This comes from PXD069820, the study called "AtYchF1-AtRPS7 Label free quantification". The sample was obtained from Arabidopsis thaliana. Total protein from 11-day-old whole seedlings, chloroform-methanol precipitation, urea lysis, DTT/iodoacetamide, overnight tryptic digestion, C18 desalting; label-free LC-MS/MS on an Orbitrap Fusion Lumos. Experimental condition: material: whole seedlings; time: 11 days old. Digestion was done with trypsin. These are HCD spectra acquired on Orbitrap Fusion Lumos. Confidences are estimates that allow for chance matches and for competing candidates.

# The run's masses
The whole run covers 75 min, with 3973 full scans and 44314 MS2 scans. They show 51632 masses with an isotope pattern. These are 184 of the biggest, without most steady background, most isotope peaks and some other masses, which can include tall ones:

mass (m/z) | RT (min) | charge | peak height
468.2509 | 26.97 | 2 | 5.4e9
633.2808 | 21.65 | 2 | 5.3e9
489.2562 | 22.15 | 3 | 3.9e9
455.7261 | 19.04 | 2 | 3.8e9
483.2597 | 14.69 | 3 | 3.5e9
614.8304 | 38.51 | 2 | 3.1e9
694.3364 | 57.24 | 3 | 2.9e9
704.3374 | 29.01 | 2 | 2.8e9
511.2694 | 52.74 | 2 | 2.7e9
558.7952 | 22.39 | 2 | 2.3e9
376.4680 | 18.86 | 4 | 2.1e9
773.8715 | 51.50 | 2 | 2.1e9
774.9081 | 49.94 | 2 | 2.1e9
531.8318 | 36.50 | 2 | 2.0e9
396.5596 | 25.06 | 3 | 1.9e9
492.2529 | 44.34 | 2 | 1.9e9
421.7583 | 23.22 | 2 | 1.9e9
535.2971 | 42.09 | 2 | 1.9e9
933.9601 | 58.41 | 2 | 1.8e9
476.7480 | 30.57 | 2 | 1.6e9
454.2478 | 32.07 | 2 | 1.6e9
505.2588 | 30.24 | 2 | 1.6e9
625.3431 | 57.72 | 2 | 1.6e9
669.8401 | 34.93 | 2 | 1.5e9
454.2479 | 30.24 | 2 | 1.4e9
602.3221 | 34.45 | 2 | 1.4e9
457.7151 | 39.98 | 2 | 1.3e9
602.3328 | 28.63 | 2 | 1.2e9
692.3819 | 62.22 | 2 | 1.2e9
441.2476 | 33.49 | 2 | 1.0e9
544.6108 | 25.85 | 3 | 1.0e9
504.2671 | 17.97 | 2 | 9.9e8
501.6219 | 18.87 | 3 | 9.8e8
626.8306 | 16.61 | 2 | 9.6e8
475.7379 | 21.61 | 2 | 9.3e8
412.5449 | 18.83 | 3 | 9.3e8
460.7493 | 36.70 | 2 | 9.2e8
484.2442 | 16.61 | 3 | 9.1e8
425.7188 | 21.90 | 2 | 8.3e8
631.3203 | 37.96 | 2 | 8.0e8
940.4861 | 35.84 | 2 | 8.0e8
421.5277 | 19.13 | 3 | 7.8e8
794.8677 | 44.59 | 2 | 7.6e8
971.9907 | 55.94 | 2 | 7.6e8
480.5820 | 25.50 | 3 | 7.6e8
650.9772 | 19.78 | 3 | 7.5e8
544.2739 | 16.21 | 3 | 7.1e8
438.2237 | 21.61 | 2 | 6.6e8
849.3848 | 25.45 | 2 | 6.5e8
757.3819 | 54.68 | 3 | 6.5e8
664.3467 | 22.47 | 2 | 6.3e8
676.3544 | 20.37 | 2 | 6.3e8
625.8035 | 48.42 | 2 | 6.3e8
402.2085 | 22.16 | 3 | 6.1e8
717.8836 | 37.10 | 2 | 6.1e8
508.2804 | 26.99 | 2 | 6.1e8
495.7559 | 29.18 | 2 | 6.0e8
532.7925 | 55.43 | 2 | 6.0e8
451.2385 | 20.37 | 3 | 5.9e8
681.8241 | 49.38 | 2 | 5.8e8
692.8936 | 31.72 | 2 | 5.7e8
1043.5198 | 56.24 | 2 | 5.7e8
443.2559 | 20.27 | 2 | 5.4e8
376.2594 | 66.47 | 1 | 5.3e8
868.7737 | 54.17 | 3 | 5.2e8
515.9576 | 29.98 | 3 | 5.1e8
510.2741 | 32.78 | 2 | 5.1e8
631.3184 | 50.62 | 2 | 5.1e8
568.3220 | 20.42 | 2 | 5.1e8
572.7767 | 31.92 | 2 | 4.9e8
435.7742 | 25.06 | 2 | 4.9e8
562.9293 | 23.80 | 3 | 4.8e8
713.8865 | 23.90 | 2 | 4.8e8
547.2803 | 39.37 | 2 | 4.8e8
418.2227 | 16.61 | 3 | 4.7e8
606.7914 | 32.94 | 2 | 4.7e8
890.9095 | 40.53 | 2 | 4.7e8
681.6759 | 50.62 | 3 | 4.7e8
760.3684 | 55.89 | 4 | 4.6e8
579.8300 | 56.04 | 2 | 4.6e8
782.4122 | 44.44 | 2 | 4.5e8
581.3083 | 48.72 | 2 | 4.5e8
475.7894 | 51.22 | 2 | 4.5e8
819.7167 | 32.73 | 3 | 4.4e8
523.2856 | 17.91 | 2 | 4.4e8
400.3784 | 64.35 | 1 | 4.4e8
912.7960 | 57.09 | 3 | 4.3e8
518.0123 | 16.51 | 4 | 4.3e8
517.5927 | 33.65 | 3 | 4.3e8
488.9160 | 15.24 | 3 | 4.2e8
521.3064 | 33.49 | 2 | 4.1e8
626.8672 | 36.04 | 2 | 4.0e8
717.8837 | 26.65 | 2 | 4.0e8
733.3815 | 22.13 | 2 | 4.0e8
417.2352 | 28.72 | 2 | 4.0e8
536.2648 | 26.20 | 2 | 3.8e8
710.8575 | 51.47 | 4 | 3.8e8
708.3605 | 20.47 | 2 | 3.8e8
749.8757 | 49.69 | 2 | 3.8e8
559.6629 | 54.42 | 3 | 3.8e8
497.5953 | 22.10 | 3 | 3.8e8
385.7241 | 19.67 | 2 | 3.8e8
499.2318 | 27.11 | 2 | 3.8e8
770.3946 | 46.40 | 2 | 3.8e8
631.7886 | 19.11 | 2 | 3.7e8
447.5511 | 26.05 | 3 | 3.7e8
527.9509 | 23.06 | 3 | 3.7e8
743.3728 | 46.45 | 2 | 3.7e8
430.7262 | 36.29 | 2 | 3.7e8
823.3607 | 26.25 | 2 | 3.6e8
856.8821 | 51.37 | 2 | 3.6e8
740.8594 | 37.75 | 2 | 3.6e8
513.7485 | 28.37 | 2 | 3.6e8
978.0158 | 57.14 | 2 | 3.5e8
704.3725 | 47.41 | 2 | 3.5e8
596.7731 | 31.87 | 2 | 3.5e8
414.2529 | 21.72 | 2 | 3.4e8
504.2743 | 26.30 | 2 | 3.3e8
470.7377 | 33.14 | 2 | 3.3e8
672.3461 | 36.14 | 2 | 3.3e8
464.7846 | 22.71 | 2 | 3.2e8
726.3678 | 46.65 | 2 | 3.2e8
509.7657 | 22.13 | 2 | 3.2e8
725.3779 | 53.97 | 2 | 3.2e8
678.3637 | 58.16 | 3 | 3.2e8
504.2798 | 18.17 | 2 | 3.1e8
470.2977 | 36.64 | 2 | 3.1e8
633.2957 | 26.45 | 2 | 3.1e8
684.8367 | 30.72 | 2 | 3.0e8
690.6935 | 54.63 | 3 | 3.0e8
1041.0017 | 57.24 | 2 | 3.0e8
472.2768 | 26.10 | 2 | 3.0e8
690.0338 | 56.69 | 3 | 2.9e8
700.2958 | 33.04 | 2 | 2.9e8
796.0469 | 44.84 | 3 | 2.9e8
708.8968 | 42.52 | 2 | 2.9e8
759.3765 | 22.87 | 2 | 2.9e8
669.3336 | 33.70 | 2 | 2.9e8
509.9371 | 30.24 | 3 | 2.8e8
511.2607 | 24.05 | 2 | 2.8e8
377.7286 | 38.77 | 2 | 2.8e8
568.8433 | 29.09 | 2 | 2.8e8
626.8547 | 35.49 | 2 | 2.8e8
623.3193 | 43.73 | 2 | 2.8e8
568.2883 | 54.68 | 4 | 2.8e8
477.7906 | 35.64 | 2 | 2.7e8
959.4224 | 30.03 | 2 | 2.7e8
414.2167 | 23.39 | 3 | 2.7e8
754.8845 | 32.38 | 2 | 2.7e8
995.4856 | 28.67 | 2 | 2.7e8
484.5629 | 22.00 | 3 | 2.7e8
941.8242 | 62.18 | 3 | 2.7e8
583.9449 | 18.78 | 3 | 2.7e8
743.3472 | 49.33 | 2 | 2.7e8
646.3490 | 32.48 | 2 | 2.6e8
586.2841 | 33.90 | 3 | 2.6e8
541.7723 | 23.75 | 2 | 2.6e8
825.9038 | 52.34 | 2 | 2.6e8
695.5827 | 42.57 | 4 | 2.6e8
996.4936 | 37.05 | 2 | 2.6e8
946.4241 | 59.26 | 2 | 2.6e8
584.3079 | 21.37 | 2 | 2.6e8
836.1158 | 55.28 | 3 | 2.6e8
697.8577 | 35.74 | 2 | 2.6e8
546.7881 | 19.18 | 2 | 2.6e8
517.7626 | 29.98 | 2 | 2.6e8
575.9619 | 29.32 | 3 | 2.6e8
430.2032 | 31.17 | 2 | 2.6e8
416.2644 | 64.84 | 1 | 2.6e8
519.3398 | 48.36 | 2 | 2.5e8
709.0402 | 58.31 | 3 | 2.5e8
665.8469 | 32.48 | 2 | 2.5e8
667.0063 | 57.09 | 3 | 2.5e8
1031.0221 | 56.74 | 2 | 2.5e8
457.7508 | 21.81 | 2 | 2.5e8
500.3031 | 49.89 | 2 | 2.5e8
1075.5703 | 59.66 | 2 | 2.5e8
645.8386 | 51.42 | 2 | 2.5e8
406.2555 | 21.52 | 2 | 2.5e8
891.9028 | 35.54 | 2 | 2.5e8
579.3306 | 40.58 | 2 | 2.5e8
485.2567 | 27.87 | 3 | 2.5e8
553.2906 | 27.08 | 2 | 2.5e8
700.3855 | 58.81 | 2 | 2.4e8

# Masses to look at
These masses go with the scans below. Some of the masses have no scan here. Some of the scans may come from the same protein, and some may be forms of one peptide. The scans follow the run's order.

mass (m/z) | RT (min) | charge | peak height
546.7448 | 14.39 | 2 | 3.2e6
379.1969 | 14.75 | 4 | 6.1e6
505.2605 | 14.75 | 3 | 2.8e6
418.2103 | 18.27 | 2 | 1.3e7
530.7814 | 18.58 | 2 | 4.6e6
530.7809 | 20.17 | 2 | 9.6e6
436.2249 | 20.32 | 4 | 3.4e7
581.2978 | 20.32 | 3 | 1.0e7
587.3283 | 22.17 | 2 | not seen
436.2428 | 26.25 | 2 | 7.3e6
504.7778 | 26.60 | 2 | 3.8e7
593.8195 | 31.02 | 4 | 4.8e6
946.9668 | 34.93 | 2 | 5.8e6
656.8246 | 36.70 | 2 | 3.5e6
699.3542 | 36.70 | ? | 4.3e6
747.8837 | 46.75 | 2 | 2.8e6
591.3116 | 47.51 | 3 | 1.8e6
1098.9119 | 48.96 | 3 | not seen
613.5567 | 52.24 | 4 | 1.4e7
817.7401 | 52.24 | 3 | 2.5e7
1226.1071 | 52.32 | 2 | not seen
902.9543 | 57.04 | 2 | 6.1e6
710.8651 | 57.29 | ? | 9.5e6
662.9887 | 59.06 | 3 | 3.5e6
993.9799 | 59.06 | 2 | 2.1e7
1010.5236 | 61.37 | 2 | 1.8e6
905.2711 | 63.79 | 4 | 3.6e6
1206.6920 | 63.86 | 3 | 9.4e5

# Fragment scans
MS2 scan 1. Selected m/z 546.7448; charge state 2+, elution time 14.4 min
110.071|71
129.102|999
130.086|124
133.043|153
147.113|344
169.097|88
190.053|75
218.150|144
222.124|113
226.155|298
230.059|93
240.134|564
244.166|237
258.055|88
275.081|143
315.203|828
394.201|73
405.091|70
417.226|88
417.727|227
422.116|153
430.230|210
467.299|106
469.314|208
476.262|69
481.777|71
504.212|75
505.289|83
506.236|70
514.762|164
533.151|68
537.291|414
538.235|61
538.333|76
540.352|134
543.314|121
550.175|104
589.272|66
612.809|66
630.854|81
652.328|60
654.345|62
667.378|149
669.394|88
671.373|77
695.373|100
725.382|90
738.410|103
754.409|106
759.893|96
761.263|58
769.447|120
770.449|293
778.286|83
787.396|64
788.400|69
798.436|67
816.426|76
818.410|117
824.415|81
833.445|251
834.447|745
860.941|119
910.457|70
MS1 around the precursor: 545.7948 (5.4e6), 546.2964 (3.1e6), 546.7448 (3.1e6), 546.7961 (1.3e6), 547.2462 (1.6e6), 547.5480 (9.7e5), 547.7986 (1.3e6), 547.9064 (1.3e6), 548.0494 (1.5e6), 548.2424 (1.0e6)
Candidates, best first:
* C[Carbamidomethyl]NM[Oxidation]QIDPAK 99%
Source protein: Mitochondrial phosphate carrier protein 3, mitochondrial (MPT3, Q9FMU6)
Annotation: y1-H2O+ (129.102), y1-NH3+ (130.086), a1+ (133.043), y1+ (147.113), y2+ (218.150), b2-NH3+ (258.055), b2+ (275.081), y3+ (315.203), b3-NH3+ (405.091), b3+ (422.116), y4+ (430.230), int(M[Oxidation]QID) (504.212), b4-NH3+ (533.151), parent-NH3++ (538.235), y5+ (543.314), b4+ (550.175), y6-NH3+ (654.345), y6+ (671.373), y7-CH4SO+ (754.409), b6-NH3+ (761.263), b6+ (778.286), y7+ (818.410)

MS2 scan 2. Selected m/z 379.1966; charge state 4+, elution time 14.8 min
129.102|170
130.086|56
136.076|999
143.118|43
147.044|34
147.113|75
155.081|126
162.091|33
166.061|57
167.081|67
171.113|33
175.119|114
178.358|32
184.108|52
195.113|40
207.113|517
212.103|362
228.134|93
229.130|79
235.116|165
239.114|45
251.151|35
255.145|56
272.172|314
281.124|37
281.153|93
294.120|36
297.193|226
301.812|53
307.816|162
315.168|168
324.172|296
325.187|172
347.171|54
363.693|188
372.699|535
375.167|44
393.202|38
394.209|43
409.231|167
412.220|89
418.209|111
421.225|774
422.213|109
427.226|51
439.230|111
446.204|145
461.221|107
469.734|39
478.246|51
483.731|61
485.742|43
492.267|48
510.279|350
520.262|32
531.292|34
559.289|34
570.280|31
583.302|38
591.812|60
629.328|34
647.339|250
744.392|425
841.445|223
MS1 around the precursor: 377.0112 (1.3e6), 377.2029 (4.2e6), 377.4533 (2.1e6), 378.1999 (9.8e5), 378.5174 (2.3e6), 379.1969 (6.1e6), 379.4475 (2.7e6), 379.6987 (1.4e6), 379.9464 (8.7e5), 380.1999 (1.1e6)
Candidates, best first:
* YAPGGLNPPHTHPR 99%
Source protein: Germin-like protein subfamily 2 member 1 (GLP4, P94014) (or a close relative)
Annotation: immonium Y (136.076), int(GL-CO) (143.118), int(PG) (155.081), int(GL) (171.113), y1+ (175.119), int(NP-CO) (184.108), int(PP) (195.113), a2+ (207.113), int(NP) (212.103), int(LN) (228.134), int(HT) (239.114), y2-NH3+ (255.145), y2+ (272.172), y7+++ (281.153), y5-H2O++ (315.168), y5++ (324.172), int(LNP) (325.187), y6-H2O++ (363.693), y6++ (372.699), y3+ (409.231), y7-H2O++ (412.220), a5+ (418.209), y7++ (421.225), y12+++ (427.226), int(PGGLN) (439.230), b5+ (446.204), y8-NH3++ (469.734), y8++ (478.246), y4-H2O+ (492.267), y4+ (510.279), a6+ (531.292), b6+ (559.289), int(PPHTH) (570.280), y11-NH3++ (583.302), y11++ (591.812), y5-H2O+ (629.328), y5+ (647.339), y6+ (744.392), y7+ (841.445)

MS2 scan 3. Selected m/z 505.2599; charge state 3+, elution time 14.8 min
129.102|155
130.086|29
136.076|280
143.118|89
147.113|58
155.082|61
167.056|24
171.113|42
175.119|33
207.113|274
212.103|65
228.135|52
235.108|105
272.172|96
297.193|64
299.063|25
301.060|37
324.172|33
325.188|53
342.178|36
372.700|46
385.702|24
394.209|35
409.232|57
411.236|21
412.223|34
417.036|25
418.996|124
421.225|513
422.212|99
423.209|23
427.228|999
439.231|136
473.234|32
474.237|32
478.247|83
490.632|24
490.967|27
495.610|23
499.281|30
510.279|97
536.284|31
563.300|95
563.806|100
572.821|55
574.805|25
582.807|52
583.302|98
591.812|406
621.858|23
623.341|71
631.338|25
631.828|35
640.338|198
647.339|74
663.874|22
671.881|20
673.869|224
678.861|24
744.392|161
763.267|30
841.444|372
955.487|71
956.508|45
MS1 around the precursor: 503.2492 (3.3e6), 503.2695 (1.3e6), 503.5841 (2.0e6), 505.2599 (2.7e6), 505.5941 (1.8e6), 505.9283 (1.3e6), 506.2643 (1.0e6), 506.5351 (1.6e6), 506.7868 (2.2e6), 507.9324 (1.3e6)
The same neutral mass as scan 2, in a different charge state and at about the same time. The peaks in common include that scan's y5++, y6+, y6++, y7+, y7++, y8++, y11++ and y12+++.
Candidates, best first:
* YAPGGLNPPHTHPR 99%
Source protein: Germin-like protein subfamily 2 member 1 (GLP4, P94014) (or a close relative)
Annotation: immonium Y (136.076), int(GL-CO) (143.118), int(PG) (155.082), int(GL) (171.113), y1+ (175.119), a2+ (207.113), int(NP) (212.103), int(LN) (228.135), b2+ (235.108), y2+ (272.172), y5++ (324.172), int(LNP) (325.188), int(GGLN) (342.178), y6++ (372.700), y3+ (409.232), y7-H2O++ (412.223), y7++ (421.225), y12+++ (427.228), int(PGGLN) (439.231), y8++ (478.247), y4+ (510.279), int(PGGLNP) (536.284), y10++ (563.300), y10++ M+1 (563.806), y11-H2O++ (582.807), y11-NH3++ (583.302), y11++ (591.812), y12-H2O++ (631.338), y12-NH3++ (631.828), y12++ (640.338), y5+ (647.339), y6+ (744.392), y7+ (841.444), y8+ (955.487)

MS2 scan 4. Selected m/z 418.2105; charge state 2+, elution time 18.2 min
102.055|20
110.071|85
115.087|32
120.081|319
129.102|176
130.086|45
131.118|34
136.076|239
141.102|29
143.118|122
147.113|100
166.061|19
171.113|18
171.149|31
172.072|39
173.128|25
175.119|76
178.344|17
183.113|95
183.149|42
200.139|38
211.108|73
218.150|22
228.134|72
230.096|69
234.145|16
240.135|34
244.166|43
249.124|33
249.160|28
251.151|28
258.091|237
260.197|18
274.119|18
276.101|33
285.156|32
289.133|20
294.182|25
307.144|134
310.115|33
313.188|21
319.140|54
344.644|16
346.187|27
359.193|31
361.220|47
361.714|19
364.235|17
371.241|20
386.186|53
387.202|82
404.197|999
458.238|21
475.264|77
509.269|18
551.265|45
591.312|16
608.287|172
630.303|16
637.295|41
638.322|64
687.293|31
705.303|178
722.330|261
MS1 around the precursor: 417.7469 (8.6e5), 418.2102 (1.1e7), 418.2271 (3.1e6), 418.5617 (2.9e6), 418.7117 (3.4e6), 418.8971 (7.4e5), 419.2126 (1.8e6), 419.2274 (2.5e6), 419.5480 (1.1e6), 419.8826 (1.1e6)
Candidates, best first:
* INGFPC[Carbamidomethyl]K 50%
* LNGFPC[Carbamidomethyl]K 50%
These differ only by I and L, which have the same mass.
Source protein: Germin-like protein subfamily 2 member 1 (GLP4, P94014) (or a close relative)
Annotation for the leading candidate: immonium F (120.081), y1-H2O+ (129.102), y1-NH3+ (130.086), y1+ (147.113), int(NG) (172.072), a2+ (200.139), b2-NH3+ (211.108), b2+ (228.134), int(PC[Carbamidomethyl]-CO) (230.096), int(PC[Carbamidomethyl]) (258.091), b3+ (285.156), y2-H2O+ (289.133), y2+ (307.144), int(NGF) (319.140), y3-H2O+ (386.186), y3+ (404.197), y4+ (551.265), y5+ (608.287), y6-NH3+ (705.303), y6+ (722.330)

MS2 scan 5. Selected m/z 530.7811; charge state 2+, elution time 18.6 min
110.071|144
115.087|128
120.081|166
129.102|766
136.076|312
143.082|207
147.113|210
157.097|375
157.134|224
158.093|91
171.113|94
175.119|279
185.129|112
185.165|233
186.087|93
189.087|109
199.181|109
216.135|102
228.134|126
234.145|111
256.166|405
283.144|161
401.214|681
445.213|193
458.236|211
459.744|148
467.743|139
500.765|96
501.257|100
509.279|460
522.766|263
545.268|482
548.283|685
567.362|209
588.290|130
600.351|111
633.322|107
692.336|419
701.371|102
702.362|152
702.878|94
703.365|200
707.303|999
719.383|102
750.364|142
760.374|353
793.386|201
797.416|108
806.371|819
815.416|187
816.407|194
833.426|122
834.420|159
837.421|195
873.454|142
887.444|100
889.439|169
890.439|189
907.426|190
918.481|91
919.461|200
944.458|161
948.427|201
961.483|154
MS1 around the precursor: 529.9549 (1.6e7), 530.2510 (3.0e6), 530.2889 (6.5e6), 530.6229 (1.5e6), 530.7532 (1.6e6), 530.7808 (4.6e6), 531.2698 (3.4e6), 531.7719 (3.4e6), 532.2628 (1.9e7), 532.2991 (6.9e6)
Candidates, best first:
* VGANK[Carbamyl]FPER 90%
Source protein: Aquaporin PIP1-2 (PIP1-2, Q06611) (or a close relative)
Annotation: immonium F (120.081), a2+ (129.102), b2+ (157.097), y1-NH3+ (158.093), y1+ (175.119), b3+ (228.134), y3+ (401.214), int(K[Carbamyl]FPE) (545.268), y4+ (548.283), y5-H2O+ (701.371), y5-NH3+ (702.362), y5+ (719.383), y6-H2O+ (815.416), y6-NH3+ (816.407), y6+ (833.426), y7-NH3+ (887.444), y8-NH3+ (944.458), y8+ (961.483)

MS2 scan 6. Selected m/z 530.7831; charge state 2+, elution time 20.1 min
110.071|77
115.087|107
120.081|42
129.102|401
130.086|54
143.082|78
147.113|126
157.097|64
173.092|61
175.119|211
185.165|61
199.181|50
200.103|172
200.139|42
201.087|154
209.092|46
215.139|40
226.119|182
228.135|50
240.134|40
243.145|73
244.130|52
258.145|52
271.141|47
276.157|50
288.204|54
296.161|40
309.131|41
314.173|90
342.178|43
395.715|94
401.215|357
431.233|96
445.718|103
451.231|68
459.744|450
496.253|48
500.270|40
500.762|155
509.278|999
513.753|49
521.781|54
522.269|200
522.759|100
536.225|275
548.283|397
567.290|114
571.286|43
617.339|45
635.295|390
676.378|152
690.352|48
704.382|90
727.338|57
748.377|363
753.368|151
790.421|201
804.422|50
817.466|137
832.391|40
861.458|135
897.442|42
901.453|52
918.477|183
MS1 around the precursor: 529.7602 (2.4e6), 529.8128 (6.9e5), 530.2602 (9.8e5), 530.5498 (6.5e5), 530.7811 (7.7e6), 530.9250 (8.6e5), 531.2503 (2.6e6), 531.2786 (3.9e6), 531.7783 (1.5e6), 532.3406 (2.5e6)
The same precursor as scan 5. A modification may sit on another residue here, which would move the fragments between the two sites. Shared peaks include that scan's y1+, y3+ and y4+.
Candidates, best first:
* [Carbamyl]-VGANKFPER 85%
* something else 15%
Source protein: Aquaporin PIP1-2 (PIP1-2, Q06611) (or a close relative)
Annotation: a1+ (115.087), immonium F (120.081), b1+ (143.082), y1+ (175.119), b2+ (200.103), a3+ (243.145), b3+ (271.141), y6++ (395.715), y3+ (401.215), y7++ (431.233), y8-NH3++ (451.231), y8++ (459.744), b5-NH3+ (496.253), parent-NH3++ (522.269), y4+ (548.283), y5+ (676.378), y6+ (790.421), y7+ (861.458), y8-NH3+ (901.453), y8+ (918.477)

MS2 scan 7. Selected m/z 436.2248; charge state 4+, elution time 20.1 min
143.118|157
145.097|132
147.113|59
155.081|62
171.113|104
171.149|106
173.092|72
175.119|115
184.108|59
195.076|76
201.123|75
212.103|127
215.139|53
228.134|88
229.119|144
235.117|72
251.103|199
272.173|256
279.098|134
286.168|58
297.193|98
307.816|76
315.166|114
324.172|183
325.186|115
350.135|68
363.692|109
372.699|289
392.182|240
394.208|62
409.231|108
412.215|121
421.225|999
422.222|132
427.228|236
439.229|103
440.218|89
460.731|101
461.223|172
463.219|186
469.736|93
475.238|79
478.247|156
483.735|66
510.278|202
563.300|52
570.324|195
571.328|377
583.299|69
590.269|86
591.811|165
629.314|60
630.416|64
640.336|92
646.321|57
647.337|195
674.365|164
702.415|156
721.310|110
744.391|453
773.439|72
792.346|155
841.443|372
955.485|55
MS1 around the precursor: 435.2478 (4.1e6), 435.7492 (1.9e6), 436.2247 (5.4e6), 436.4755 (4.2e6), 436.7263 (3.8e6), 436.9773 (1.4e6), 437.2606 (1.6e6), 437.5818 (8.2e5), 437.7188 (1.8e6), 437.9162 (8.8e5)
Compared with scan 3, the neutral mass is about 228.11 Da heavier. Shared peaks include scan 3's y7+, y7++, y8+, y8++, y10++, y11++, y12++ and y12+++. Shifted by that mass: that scan's b2+ to 463.219 (b4+ here).
Candidates, best first:
* IDYAPGGLNPPHTHPR 99%
Source protein: Germin-like protein subfamily 2 member 1 (GLP4, P94014) (or a close relative)
Annotation: int(GL-CO) (143.118), int(PG) (155.081), int(GL) (171.113), y1+ (175.119), int(NP-CO) (184.108), a2+ (201.123), int(NP) (212.103), int(LN) (228.134), b2+ (229.119), int(PH) (235.117), int(DY-CO) (251.103), y2+ (272.173), int(DY) (279.098), y5-H2O++ (315.166), y5++ (324.172), int(LNP) (325.186), int(DYA) (350.135), y6-H2O++ (363.692), y6++ (372.699), b3+ (392.182), y3+ (409.231), y7++ (421.225), y12+++ (427.228), int(PGGLN) (439.229), b4+ (463.219), y8-NH3++ (469.736), y8++ (478.247), y4+ (510.278), y10++ (563.300), y11-NH3++ (583.299), y11++ (591.811), y12++ (640.336), y5+ (647.337), y6+ (744.391), y7+ (841.443), y8+ (955.485)

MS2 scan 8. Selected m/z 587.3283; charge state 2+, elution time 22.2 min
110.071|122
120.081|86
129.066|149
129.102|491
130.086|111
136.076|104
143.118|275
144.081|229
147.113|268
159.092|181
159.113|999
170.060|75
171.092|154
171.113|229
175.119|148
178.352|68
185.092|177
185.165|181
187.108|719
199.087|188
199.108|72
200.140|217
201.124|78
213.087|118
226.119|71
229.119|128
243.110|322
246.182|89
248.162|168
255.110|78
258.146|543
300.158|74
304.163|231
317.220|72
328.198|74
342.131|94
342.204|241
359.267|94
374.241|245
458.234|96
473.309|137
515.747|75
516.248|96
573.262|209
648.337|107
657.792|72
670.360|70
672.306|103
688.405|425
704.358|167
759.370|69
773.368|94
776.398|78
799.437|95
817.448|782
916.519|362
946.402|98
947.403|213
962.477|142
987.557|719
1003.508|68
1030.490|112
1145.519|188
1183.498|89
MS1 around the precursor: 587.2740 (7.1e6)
Candidates, best first:
* SVAVESQVGGIK 99%
Source protein: Arginine biosynthesis bifunctional protein ArgJ, chloroplastic (At2g37500, Q9ZUR7)
Annotation: y1-H2O+ (129.102), y1-NH3+ (130.086), int(VA-CO) (143.118), y1+ (147.113), a2+ (159.113), int(VA) (171.113), b2+ (187.108), int(VE-CO) (201.124), int(VE) (229.119), b3+ (258.146), int(AVE) (300.158), y3+ (317.220), y4+ (374.241), y5+ (473.309), y7+ (688.405), y8-H2O+ (799.437), y8+ (817.448), y9+ (916.519), y10+ (987.557)

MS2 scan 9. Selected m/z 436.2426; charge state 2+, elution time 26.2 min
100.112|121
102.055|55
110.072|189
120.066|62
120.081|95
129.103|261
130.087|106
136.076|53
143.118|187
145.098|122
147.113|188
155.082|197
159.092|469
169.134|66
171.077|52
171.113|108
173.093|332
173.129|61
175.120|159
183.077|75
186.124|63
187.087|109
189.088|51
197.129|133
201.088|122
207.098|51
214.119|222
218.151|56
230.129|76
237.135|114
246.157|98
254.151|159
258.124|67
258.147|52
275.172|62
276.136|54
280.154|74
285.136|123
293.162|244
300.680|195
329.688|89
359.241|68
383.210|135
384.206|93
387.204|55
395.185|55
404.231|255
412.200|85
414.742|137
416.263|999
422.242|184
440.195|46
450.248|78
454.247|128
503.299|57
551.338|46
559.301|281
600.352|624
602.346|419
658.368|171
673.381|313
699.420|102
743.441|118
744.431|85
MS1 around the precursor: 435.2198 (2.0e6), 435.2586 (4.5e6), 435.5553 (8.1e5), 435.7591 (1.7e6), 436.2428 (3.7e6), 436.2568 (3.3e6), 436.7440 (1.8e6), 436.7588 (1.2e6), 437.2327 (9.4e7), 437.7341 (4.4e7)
Candidates, best first:
* [Carbamyl]-GLVHFQK 80%
* something else 20%
Source protein: Germin-like protein subfamily 2 member 1 (GLP4, P94014) (or a close relative), if the peptide is right
Annotation: immonium H (110.072), immonium F (120.081), y1-H2O+ (129.103), y1-NH3+ (130.087), y1+ (147.113), a2+ (186.124), b2+ (214.119), y2-NH3+ (258.147), y2+ (275.172), y4++ (280.154), y5++ (329.688), y3-H2O+ (404.231), y3+ (422.242), b4+ (450.248), y4+ (559.301), y5+ (658.368)

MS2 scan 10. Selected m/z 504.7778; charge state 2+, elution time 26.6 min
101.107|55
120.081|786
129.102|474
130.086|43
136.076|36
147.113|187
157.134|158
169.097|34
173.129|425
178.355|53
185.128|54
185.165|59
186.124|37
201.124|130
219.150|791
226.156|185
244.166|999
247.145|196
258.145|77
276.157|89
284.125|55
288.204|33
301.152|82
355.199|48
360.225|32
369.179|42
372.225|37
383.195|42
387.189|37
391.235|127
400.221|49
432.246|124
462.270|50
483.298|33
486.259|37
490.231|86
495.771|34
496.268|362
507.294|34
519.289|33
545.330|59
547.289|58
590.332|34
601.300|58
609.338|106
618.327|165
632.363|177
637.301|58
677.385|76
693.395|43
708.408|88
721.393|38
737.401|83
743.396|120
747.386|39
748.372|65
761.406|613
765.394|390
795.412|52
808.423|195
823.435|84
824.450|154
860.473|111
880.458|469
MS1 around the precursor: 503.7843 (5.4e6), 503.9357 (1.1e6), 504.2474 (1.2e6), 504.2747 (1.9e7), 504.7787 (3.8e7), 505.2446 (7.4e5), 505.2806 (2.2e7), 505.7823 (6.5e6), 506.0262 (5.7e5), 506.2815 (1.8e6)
Candidates, best first:
* KGDVFAFPK 99%
Source protein: Germin-like protein subfamily 2 member 1 (GLP4, P94014)
Annotation: a1+ (101.107), immonium F (120.081), y1-H2O+ (129.102), y1-NH3+ (130.086), y1+ (147.113), b2-NH3+ (169.097), b2+ (186.124), y2-H2O+ (226.156), y2+ (244.166), b3-NH3+ (284.125), b3+ (301.152), a4+ (372.225), y3+ (391.235), b4+ (400.221), y4+ (462.270), parent-H2O++ (495.771), parent-NH3++ (496.268), b5+ (547.289), a6+ (590.332), b6-NH3+ (601.300), y5+ (609.338), b6+ (618.327), y6+ (708.408), a7+ (737.401), b7-H2O+ (747.386), b7-NH3+ (748.372), b7+ (765.394), y7+ (823.435), y8+ (880.458)
Probable second peptide in the scan: FVESLGVEK, charge 2, m/z 504.27; its peaks: b2+ (247.145), y2+ (276.157), y4+ (432.246), y5+ (545.330), y6+ (632.363), y7+ (761.406), y8+ (860.473)

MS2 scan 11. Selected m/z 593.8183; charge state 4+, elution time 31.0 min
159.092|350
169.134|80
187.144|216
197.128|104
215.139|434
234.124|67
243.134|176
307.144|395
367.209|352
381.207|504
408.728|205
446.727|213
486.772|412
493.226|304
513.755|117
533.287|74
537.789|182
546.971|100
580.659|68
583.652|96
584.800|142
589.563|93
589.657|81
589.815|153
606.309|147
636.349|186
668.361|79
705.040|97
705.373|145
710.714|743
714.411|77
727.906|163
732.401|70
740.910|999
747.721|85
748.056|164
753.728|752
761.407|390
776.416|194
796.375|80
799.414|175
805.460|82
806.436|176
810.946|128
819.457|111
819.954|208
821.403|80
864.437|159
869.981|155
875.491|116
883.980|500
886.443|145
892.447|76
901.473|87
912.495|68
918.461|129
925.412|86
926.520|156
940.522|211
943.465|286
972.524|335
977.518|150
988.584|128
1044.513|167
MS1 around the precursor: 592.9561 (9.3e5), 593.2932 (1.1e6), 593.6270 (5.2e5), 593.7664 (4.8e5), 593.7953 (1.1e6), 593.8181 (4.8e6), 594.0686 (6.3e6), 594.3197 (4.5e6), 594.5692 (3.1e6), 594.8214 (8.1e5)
Candidates, best first:
* LEQRPHMPVRPIPSQIWC[Carbamidomethyl]K 99%
Source protein: Transmembrane protein (At4g00585, Q8VZT9)
Annotation: immonium W (159.092), int(PV-CO) (169.134), int(PV) (197.128), a2+ (215.139), b2+ (243.134), y2+ (307.144), b6++ (381.207), b7++ (446.727), y3+ (493.226), y17++++ (533.287), b14+++ (546.971), parent-NH3++++ (589.563), b15+++ (589.657), parent-NH3++++ M+1 (589.815), y4+ (606.309), y17+++ (710.714), b12++ (727.906), y12-NH3++ (732.401), y12++ (740.910), y18+++ (753.728), b6+ (761.407), y13++ (806.436), b14-H2O++ (810.946), b14++ (819.954), y6+ (821.403), b15++ (883.980), b7+ (892.447), y7+ (918.461), b16++ (940.522)

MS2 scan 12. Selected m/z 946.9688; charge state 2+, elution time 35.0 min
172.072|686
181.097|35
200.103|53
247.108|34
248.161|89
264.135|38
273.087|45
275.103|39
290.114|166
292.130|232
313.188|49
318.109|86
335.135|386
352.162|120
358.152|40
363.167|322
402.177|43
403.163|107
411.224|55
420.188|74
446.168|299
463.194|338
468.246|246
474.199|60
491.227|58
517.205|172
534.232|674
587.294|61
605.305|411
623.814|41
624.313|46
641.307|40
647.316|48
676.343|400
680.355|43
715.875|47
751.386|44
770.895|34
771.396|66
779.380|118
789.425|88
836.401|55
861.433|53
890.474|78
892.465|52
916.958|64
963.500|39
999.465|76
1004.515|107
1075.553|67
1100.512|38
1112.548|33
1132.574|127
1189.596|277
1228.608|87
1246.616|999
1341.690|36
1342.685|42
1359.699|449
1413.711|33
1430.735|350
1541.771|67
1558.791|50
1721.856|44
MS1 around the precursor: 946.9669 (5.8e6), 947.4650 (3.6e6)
Candidates, best first:
* [Carbamyl]-QYQALGGGANTIAHGYTK 90%
Source protein: Aquaporin PIP1-2 (PIP1-2, Q06611)
Annotation: b1+ (172.072), int(QA) (200.103), y2+ (248.161), int(YQ-CO) (264.135), int(YQ) (292.130), int(QAL) (313.188), b2-NH3+ (318.109), b2+ (335.135), int(HGY) (358.152), int(YQA) (363.167), y3+ (411.224), b3-NH3+ (446.168), b3+ (463.194), y4+ (468.246), b4-NH3+ (517.205), b4+ (534.232), y5-H2O+ (587.294), y5+ (605.305), y13++ (623.814), y13++ M+1 (624.313), b5+ (647.316), y6+ (676.343), y14++ (680.355), y15++ (715.875), y16-H2O++ (770.895), y16-NH3++ (771.396), y7+ (789.425), y17++ (861.433), y8+ (890.474), y9+ (1004.515), y10+ (1075.553), y11+ (1132.574), y12+ (1189.596), y13-H2O+ (1228.608), y13+ (1246.616), y14-H2O+ (1341.690), y14-NH3+ (1342.685), y14+ (1359.699), y15-NH3+ (1413.711), y15+ (1430.735), y16-NH3+ (1541.771), y16+ (1558.791), y17+ (1721.856)

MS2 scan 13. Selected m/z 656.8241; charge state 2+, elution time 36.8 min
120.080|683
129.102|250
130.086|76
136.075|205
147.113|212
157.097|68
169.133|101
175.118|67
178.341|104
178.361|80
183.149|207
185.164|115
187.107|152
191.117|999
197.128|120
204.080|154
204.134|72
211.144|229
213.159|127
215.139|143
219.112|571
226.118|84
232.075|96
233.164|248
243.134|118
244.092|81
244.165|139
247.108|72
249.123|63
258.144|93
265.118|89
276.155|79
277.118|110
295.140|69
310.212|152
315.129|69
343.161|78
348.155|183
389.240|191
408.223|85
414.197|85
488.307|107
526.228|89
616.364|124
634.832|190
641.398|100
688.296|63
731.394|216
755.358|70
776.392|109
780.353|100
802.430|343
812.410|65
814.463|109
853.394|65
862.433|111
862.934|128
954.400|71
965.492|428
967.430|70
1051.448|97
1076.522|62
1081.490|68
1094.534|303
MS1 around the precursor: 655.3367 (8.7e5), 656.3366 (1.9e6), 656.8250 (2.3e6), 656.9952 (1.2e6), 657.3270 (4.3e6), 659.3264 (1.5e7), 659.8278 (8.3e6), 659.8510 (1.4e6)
Candidates, best first: not identified

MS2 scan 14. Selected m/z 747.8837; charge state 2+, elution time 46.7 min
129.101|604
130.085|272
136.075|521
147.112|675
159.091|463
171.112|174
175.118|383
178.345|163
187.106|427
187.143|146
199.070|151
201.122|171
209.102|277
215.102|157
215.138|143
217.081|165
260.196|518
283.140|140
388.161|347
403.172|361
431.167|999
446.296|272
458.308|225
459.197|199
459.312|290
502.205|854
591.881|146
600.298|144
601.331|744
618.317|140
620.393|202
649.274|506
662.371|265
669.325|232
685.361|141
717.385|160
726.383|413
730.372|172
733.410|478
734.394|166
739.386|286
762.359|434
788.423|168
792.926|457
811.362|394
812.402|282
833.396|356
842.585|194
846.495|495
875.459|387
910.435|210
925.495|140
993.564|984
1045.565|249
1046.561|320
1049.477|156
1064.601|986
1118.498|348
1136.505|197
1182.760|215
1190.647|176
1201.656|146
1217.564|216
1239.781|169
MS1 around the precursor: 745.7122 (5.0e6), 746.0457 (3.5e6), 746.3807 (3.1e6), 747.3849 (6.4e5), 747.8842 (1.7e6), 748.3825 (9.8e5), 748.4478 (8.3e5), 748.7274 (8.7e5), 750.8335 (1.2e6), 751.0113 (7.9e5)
Candidates, best first:
* [Carbamyl]-SYHAFLASESVIK 90%
Source protein: Large ribosomal subunit protein uL1y (RPL10AB, P59230)
Annotation: y1-H2O+ (129.101), y1-NH3+ (130.085), immonium Y (136.075), y1+ (147.112), int(SV) (187.106), int(SE-H2O) (199.070), int(HA) (209.102), int(SE) (217.081), y2+ (260.196), a3+ (403.172), b3+ (431.167), y4+ (446.296), b4+ (502.205), y11++ (601.331), b5+ (649.274), y6+ (662.371), y7+ (733.410), b6+ (762.359), b7+ (833.396), y8+ (846.495), y9+ (993.564), b9+ (1049.477), y10+ (1064.601), b10-H2O+ (1118.498), b10+ (1136.505), y11+ (1201.656), b11-H2O+ (1217.564)

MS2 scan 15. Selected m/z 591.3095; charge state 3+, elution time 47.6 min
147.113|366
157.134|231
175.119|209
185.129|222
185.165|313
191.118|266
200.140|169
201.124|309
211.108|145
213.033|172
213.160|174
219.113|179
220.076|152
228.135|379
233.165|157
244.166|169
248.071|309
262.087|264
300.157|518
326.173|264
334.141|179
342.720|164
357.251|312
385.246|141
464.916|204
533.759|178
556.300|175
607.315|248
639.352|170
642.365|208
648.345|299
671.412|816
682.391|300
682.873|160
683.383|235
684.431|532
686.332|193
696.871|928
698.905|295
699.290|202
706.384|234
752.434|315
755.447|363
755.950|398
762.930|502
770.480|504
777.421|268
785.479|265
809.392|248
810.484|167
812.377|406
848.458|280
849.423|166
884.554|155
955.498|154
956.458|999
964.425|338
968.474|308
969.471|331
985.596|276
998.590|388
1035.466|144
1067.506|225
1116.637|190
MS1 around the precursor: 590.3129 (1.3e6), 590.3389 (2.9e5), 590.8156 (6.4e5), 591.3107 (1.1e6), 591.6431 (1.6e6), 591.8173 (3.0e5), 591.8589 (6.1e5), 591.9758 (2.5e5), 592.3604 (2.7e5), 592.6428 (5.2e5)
Candidates, best first:
* SC[Carbamidomethyl]GLTHMTVTPLDLVK 90%
Source protein: Mitochondrial phosphate carrier protein 3, mitochondrial (MPT3, Q9FMU6)
Annotation: y1+ (147.113), a2+ (220.076), b2+ (248.071), y6++ (342.720), y6+ (684.431), y14++ (762.930), y7+ (785.479), y8+ (884.554), y9+ (985.596), y10+ (1116.637)

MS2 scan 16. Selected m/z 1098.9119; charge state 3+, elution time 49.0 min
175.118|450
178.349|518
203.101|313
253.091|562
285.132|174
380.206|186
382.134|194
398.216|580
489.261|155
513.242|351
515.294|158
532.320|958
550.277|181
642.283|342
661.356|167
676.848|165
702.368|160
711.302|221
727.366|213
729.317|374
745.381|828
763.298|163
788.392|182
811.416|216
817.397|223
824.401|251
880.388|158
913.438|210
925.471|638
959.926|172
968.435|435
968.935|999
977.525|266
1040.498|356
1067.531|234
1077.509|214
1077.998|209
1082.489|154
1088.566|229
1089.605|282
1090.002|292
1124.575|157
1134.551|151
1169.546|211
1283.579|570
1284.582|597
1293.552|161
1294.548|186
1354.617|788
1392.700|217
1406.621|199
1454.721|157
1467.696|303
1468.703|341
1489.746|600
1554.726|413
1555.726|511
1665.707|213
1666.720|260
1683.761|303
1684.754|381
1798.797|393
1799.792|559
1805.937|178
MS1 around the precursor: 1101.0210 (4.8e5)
Candidates, best first:
* KLAGDQNLHFVETPALAPPEVHIDIADQQK 90%
Source protein: hypothetical protein (AT9943_LOCUS19623, A0A7G2FBV7)
Annotation: b9++ (489.261), b12++ (676.848), y6+ (702.368), b7+ (727.366), y13++ (745.381), b15++ (811.416), y7+ (817.397), y8-NH3+ (913.438), b9+ (977.525), y9+ (1067.531), b10+ (1124.575), y12+ (1392.700), y26-NH3++ (1454.721), y13+ (1489.746), b17+ (1805.937)

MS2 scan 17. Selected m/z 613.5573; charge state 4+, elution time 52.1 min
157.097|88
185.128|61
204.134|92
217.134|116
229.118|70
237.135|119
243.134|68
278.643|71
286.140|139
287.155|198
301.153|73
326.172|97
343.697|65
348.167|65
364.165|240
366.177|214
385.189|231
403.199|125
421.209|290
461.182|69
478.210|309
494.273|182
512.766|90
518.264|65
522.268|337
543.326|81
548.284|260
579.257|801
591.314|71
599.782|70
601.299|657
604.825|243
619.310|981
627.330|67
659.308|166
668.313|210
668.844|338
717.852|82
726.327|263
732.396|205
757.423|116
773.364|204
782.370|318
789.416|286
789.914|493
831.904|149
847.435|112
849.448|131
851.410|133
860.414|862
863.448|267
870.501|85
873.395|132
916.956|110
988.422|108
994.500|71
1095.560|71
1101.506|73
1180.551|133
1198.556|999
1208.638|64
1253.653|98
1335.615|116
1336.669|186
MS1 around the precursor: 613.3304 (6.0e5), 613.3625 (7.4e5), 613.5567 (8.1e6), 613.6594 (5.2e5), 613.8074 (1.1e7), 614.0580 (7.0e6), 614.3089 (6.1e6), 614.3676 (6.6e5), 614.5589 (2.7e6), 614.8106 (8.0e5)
Candidates, best first:
* KYEPTIGVEVHPLDFFTNC[Carbamidomethyl]GK 99%
Source protein: hypothetical protein (AT9943_LOCUS19623, A0A7G2FBV7) (or a close relative)
Annotation: int(GV) (157.097), y2+ (204.134), int(VE) (229.118), int(VH) (237.135), int(GVE) (286.140), b5-H2O++ (301.153), int(PLD) (326.172), int(EVH-H2O) (348.167), y3+ (364.165), int(EVH) (366.177), b3-H2O+ (403.199), b3+ (421.209), y4-NH3+ (461.182), y4+ (478.210), b4+ (518.264), y5+ (579.257), a5+ (591.314), y10++ (599.782), b5-H2O+ (601.299), b5+ (619.310), b11++ (627.330), y11-H2O++ (659.308), y11++ (668.313), y12++ (717.852), y6+ (726.327), b6+ (732.396), y13-H2O++ (773.364), y13++ (782.370), b7+ (789.416), b14++ (789.914), y14++ (831.904), y15-H2O++ (851.410), y15++ (860.414), b15++ (863.448), y7+ (873.395), y16++ (916.956), y8+ (988.422), y9+ (1101.506), y10-H2O+ (1180.551), y10+ (1198.556), b11+ (1253.653), y11+ (1335.615)

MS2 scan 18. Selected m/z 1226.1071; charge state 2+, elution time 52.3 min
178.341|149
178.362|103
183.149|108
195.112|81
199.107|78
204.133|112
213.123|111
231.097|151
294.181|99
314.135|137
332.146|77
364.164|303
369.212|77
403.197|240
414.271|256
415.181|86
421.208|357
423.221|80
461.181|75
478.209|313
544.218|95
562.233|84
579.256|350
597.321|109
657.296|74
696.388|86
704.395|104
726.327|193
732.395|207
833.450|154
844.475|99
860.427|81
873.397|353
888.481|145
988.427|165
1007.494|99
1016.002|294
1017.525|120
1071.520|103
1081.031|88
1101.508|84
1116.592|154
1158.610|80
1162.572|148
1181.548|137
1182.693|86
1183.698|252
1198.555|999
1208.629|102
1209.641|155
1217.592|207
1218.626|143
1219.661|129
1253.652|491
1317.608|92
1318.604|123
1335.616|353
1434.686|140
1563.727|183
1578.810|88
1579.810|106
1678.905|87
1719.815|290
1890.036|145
The same neutral mass as scan 17, at another charge and at about the same time. Recurring here: that scan's y4+, y5+, y6+, y7+, y8+, y9+, y10+ and y11+.
Candidates, best first:
* KYEPTIGVEVHPLDFFTNC[Carbamidomethyl]GK 99%
Source protein: hypothetical protein (AT9943_LOCUS19623, A0A7G2FBV7) (or a close relative)
Annotation: int(PT) (199.107), y2+ (204.133), y3+ (364.164), int(PTIG) (369.212), b3-H2O+ (403.197), b3+ (421.208), y4-NH3+ (461.181), y4+ (478.209), y5-NH3+ (562.233), y5+ (579.256), int(PTIGVE) (597.321), a6+ (704.395), y6+ (726.327), b6+ (732.395), y7+ (873.397), b8+ (888.481), y8+ (988.427), y18-NH3++ (1007.494), y18++ (1016.002), b9+ (1017.525), y19-H2O++ (1071.520), y9+ (1101.508), b10+ (1116.592), y10+ (1198.555), parent-NH3++ (1217.592), b11+ (1253.652), y11-H2O+ (1317.608), y11-NH3+ (1318.604), y11+ (1335.616), y12+ (1434.686), y13+ (1563.727), b14+ (1578.810), b14+ M+1 (1579.810), y15+ (1719.815)

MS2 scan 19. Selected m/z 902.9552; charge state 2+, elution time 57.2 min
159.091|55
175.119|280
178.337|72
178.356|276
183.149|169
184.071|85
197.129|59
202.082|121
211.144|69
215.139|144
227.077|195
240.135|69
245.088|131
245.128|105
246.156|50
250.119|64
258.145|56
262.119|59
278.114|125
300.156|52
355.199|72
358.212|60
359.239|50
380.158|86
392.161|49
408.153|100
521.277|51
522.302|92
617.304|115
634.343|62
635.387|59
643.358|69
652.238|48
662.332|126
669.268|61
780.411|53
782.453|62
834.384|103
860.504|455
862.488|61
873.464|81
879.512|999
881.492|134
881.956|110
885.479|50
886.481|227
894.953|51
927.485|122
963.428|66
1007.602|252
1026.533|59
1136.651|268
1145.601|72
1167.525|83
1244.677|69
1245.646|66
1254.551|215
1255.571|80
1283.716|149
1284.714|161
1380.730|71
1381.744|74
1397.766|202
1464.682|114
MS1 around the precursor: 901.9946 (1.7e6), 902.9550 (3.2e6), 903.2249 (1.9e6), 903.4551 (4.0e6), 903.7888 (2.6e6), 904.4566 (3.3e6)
Candidates, best first:
* [Carbamyl]-SNYNFEKPFLYLAR 90%
Source protein: hypothetical protein (AT9943_LOCUS19623, A0A7G2FBV7) (or a close relative)
Annotation: y1+ (175.119), b2-H2O+ (227.077), int(EK-H2O) (240.135), b2+ (245.088), int(PF) (245.128), y2+ (246.156), int(NY-CO) (250.119), int(EK) (258.145), int(NF) (262.119), int(NY) (278.114), int(EKP) (355.199), int(PFL) (358.212), y3+ (359.239), a3+ (380.158), b3+ (408.153), int(PFLY) (521.277), y4+ (522.302), y5+ (635.387), b5-NH3+ (652.238), b5+ (669.268), y6+ (782.453), y7-NH3+ (862.488), y7+ (879.512), y8+ (1007.602), y9+ (1136.651), y10+ (1283.716), y10+ M+1 (1284.714), y11-NH3+ (1380.730), y11-NH3+ M+1 (1381.744), y11+ (1397.766)

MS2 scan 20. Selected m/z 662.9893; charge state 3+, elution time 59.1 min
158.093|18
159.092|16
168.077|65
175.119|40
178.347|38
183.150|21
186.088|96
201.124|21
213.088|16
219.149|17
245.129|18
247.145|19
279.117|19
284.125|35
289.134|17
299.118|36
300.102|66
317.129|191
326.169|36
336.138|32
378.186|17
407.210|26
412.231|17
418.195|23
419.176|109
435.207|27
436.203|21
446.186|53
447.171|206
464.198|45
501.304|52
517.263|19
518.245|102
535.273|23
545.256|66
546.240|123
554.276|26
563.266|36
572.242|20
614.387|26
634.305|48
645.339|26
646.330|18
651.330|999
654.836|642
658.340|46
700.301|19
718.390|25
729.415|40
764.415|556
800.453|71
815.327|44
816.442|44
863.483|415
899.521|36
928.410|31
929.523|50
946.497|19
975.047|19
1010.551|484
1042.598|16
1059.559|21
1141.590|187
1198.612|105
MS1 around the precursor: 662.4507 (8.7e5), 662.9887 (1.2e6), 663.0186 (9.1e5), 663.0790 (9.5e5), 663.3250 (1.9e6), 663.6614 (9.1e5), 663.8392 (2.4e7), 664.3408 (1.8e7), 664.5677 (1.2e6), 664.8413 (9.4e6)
Candidates, best first:
* DPDMLQDLC[Carbamidomethyl]VADLPSGIK 90%
Source protein: Germin-like protein subfamily 2 member 1 (GLP4, P94014)
Annotation: b2+ (213.088), y5+ (501.304), b5+ (572.242), y6+ (614.387), b6+ (700.301), y7+ (729.415), y8+ (800.453), b7+ (815.327), y9+ (899.521), b8+ (928.410), y10+ (1059.559)

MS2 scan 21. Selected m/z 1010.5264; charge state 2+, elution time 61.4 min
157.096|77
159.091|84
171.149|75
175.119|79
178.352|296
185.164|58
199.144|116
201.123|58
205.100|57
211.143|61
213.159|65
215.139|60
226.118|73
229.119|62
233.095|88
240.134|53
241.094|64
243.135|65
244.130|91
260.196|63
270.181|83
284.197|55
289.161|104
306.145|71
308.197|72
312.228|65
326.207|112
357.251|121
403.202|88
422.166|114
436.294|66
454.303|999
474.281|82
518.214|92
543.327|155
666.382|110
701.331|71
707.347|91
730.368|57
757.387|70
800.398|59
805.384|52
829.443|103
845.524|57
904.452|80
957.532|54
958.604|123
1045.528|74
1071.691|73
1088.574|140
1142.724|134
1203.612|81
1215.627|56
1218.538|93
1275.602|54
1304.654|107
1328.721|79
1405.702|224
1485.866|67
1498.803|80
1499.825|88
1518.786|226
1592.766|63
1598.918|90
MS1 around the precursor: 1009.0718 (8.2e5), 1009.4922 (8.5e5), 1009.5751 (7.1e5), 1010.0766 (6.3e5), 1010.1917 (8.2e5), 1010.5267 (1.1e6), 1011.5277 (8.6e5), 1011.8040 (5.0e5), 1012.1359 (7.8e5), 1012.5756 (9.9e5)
Candidates, best first:
* TMLGVITTDALVESDIWR 99%
Source protein: Arginine biosynthesis bifunctional protein ArgJ, chloroplastic (At2g37500, Q9ZUR7)
Annotation: immonium W (159.091), y1+ (175.119), a2+ (205.100), b2+ (233.095), int(LGV) (270.181), int(ALV) (284.197), b4+ (403.202), y3+ (474.281), y6+ (805.384), y7+ (904.452), y9+ (1088.574), y10+ (1203.612), y11+ (1304.654), y12+ (1405.702), y13+ (1518.786)

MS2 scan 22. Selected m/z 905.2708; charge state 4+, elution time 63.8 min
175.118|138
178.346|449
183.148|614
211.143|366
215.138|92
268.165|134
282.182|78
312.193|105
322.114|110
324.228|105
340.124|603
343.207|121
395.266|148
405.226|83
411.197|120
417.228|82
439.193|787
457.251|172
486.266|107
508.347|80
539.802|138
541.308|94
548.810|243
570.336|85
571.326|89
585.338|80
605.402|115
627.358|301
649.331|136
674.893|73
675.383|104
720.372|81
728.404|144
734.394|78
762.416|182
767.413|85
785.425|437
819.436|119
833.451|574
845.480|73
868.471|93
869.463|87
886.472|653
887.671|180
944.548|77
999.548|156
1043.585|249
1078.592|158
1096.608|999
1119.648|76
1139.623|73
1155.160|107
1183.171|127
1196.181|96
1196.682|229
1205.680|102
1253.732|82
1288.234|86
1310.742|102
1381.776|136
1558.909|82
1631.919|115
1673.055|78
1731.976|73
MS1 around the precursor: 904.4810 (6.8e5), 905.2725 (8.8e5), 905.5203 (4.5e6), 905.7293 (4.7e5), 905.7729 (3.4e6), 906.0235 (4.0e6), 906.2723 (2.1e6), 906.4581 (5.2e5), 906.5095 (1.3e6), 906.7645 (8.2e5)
Candidates, best first:
* DSHVPILAPLPIGFAVFLVHLATIPITGTGINPAR 99%
Source protein: Aquaporin PIP1-2 (PIP1-2, Q06611) (or a close relative)
Annotation: y1+ (175.118), int(PI-CO) (183.148), int(PI) (211.143), int(TI) (215.138), int(PIG) (268.165), int(LAP) (282.182), int(TIP) (312.193), b3-H2O+ (322.114), int(PIL) (324.228), b3+ (340.124), y3+ (343.207), int(PILA) (395.266), a4+ (411.197), b8++ (417.228), b4+ (439.193), y4+ (457.251), y11-H2O++ (539.802), y11++ (548.810), y5+ (570.336), int(PIGFAV) (585.338), int(PILAPL) (605.402), y6+ (627.358), b6+ (649.331), y7+ (728.404), b7+ (762.416), y8-H2O+ (767.413), y8+ (785.425), b8+ (833.451), y9-H2O+ (868.471), y9+ (886.472), b18++ (944.548), y10+ (999.548), b10+ (1043.585), y11-H2O+ (1078.592), y11+ (1096.608), y23++ (1183.171), b23-H2O++ (1196.181), b23-H2O++ M+1 (1196.682), b12+ (1253.732), y25++ (1288.234), b13+ (1310.742), y14+ (1381.776), y16+ (1631.919)

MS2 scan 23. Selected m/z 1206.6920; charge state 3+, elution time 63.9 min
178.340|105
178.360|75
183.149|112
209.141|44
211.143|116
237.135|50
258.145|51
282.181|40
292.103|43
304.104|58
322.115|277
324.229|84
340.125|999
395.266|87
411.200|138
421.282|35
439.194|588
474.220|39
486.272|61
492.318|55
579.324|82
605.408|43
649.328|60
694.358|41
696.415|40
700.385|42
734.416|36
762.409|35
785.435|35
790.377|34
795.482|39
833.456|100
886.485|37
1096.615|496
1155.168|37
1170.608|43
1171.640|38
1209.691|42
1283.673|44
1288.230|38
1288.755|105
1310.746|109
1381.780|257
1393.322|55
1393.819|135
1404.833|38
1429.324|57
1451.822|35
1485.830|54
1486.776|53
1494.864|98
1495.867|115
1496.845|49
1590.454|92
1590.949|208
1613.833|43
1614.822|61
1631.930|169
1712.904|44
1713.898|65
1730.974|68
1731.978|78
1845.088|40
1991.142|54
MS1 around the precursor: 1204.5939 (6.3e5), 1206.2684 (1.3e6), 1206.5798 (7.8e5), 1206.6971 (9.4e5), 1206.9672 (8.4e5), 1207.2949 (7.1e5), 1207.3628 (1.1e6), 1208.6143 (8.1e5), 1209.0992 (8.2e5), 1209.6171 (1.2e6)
The same neutral mass as scan 22, in a different charge state and at about the same time. Recurring here: that scan's b8+, b13+, y8+, y9+, y11+, y14+, y16+ and y25++.
Candidates, best first:
* DSHVPILAPLPIGFAVFLVHLATIPITGTGINPAR 90%
Source protein: Aquaporin PIP1-2 (PIP1-2, Q06611) (or a close relative)
Annotation: int(PI-CO) (183.149), int(HV-CO) (209.141), int(PI) (211.143), int(HV) (237.135), int(LAP) (282.181), b3-H2O+ (322.115), int(PIL) (324.229), b3+ (340.125), int(PILA) (395.266), a4+ (411.200), int(PLPI) (421.282), b4+ (439.194), int(PIGFA) (486.272), int(PILAP) (492.318), b6+ (649.328), a7+ (734.416), b7+ (762.409), y8+ (785.435), b8+ (833.456), y9+ (886.485), y11+ (1096.615), y12+ (1209.691), y25++ (1288.230), b13+ (1310.746), y14+ (1381.780), y27++ (1393.322), y27++ M+1 (1393.819), y15+ (1494.864), y15+ M+1 (1495.867), y31++ (1590.454), y31++ M+1 (1590.949), y16+ (1631.930), y17+ (1730.974), y17+ M+1 (1731.978), y19+ (1991.142)

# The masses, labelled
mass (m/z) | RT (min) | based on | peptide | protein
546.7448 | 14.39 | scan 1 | C[Carbamidomethyl]NM[Oxidation]QIDPAK | MPT3
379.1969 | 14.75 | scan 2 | YAPGGLNPPHTHPR | GLP4 (or a close relative)
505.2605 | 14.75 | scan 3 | YAPGGLNPPHTHPR | GLP4 (or a close relative)
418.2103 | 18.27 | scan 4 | INGFPC[Carbamidomethyl]K (I or L uncertain) | GLP4 (or a close relative)
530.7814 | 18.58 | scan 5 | VGANK[Carbamyl]FPER | PIP1-2 (or a close relative)
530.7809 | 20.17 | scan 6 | [Carbamyl]-VGANKFPER | PIP1-2 (or a close relative)
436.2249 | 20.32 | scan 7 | IDYAPGGLNPPHTHPR | GLP4 (or a close relative)
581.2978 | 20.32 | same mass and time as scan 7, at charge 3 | IDYAPGGLNPPHTHPR | GLP4 (or a close relative)
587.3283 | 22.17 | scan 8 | SVAVESQVGGIK | At2g37500
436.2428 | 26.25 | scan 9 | [Carbamyl]-GLVHFQK (uncertain) | GLP4 (or a close relative), if the peptide is right
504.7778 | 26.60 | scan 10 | KGDVFAFPK | GLP4
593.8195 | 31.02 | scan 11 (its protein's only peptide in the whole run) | LEQRPHMPVRPIPSQIWC[Carbamidomethyl]K | Transmembrane protein (Q8VZT9) (rests on one peptide)
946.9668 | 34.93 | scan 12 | [Carbamyl]-QYQALGGGANTIAHGYTK | PIP1-2
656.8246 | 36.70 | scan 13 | unlabelled | -
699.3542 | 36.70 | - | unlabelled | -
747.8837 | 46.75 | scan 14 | [Carbamyl]-SYHAFLASESVIK | RPL10AB
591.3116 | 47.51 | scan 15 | SC[Carbamidomethyl]GLTHMTVTPLDLVK | MPT3
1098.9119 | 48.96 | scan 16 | KLAGDQNLHFVETPALAPPEVHIDIADQQK | hypothetical protein (A0A7G2FBV7)
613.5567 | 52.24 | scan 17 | KYEPTIGVEVHPLDFFTNC[Carbamidomethyl]GK | hypothetical protein (A0A7G2FBV7) (or a close relative)
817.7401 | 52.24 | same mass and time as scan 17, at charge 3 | KYEPTIGVEVHPLDFFTNC[Carbamidomethyl]GK | hypothetical protein (A0A7G2FBV7) (or a close relative)
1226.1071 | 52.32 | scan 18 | KYEPTIGVEVHPLDFFTNC[Carbamidomethyl]GK | hypothetical protein (A0A7G2FBV7) (or a close relative)
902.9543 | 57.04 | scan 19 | [Carbamyl]-SNYNFEKPFLYLAR | hypothetical protein (A0A7G2FBV7) (or a close relative)
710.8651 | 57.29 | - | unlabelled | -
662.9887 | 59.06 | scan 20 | DPDMLQDLC[Carbamidomethyl]VADLPSGIK | GLP4
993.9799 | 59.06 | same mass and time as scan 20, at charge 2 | DPDMLQDLC[Carbamidomethyl]VADLPSGIK | GLP4
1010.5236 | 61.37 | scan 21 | TMLGVITTDALVESDIWR | At2g37500
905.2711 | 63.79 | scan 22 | DSHVPILAPLPIGFAVFLVHLATIPITGTGINPAR | PIP1-2 (or a close relative)
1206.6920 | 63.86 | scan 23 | DSHVPILAPLPIGFAVFLVHLATIPITGTGINPAR | PIP1-2 (or a close relative)

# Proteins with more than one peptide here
- Scans 1 and 15: 2 peptides of Mitochondrial phosphate carrier protein 3, mitochondrial (MPT3, Q9FMU6). These scans cover residues 88-112 of its 375 residues.
- Scans 2, 3, 4, 7, 10 and 20: 5 peptides of Germin-like protein subfamily 2 member 1 (GLP4, P94014). These scans cover residues 24-48, 98-113 and 143-151 of its 219 residues. 3 of the peptides could also come from a close relative. Scan 9 may belong here too.
- Scans 5, 6, 12, 22 and 23: 3 peptides of Aquaporin PIP1-2 (PIP1-2, Q06611). These scans cover residues 10-18, 157-174 and 204-238 of its 286 residues. 2 of the peptides could also come from a close relative.
- Scans 8 and 21: 2 peptides of Arginine biosynthesis bifunctional protein ArgJ, chloroplastic (At2g37500, Q9ZUR7). These scans cover residues 219-230 and 249-266 of its 468 residues.
- Scans 16, 17, 18 and 19: 3 peptides of hypothetical protein (AT9943_LOCUS19623, A0A7G2FBV7). These scans cover residues 440-460 and 555-598 of its 620 residues. 2 of the peptides could also come from a close relative.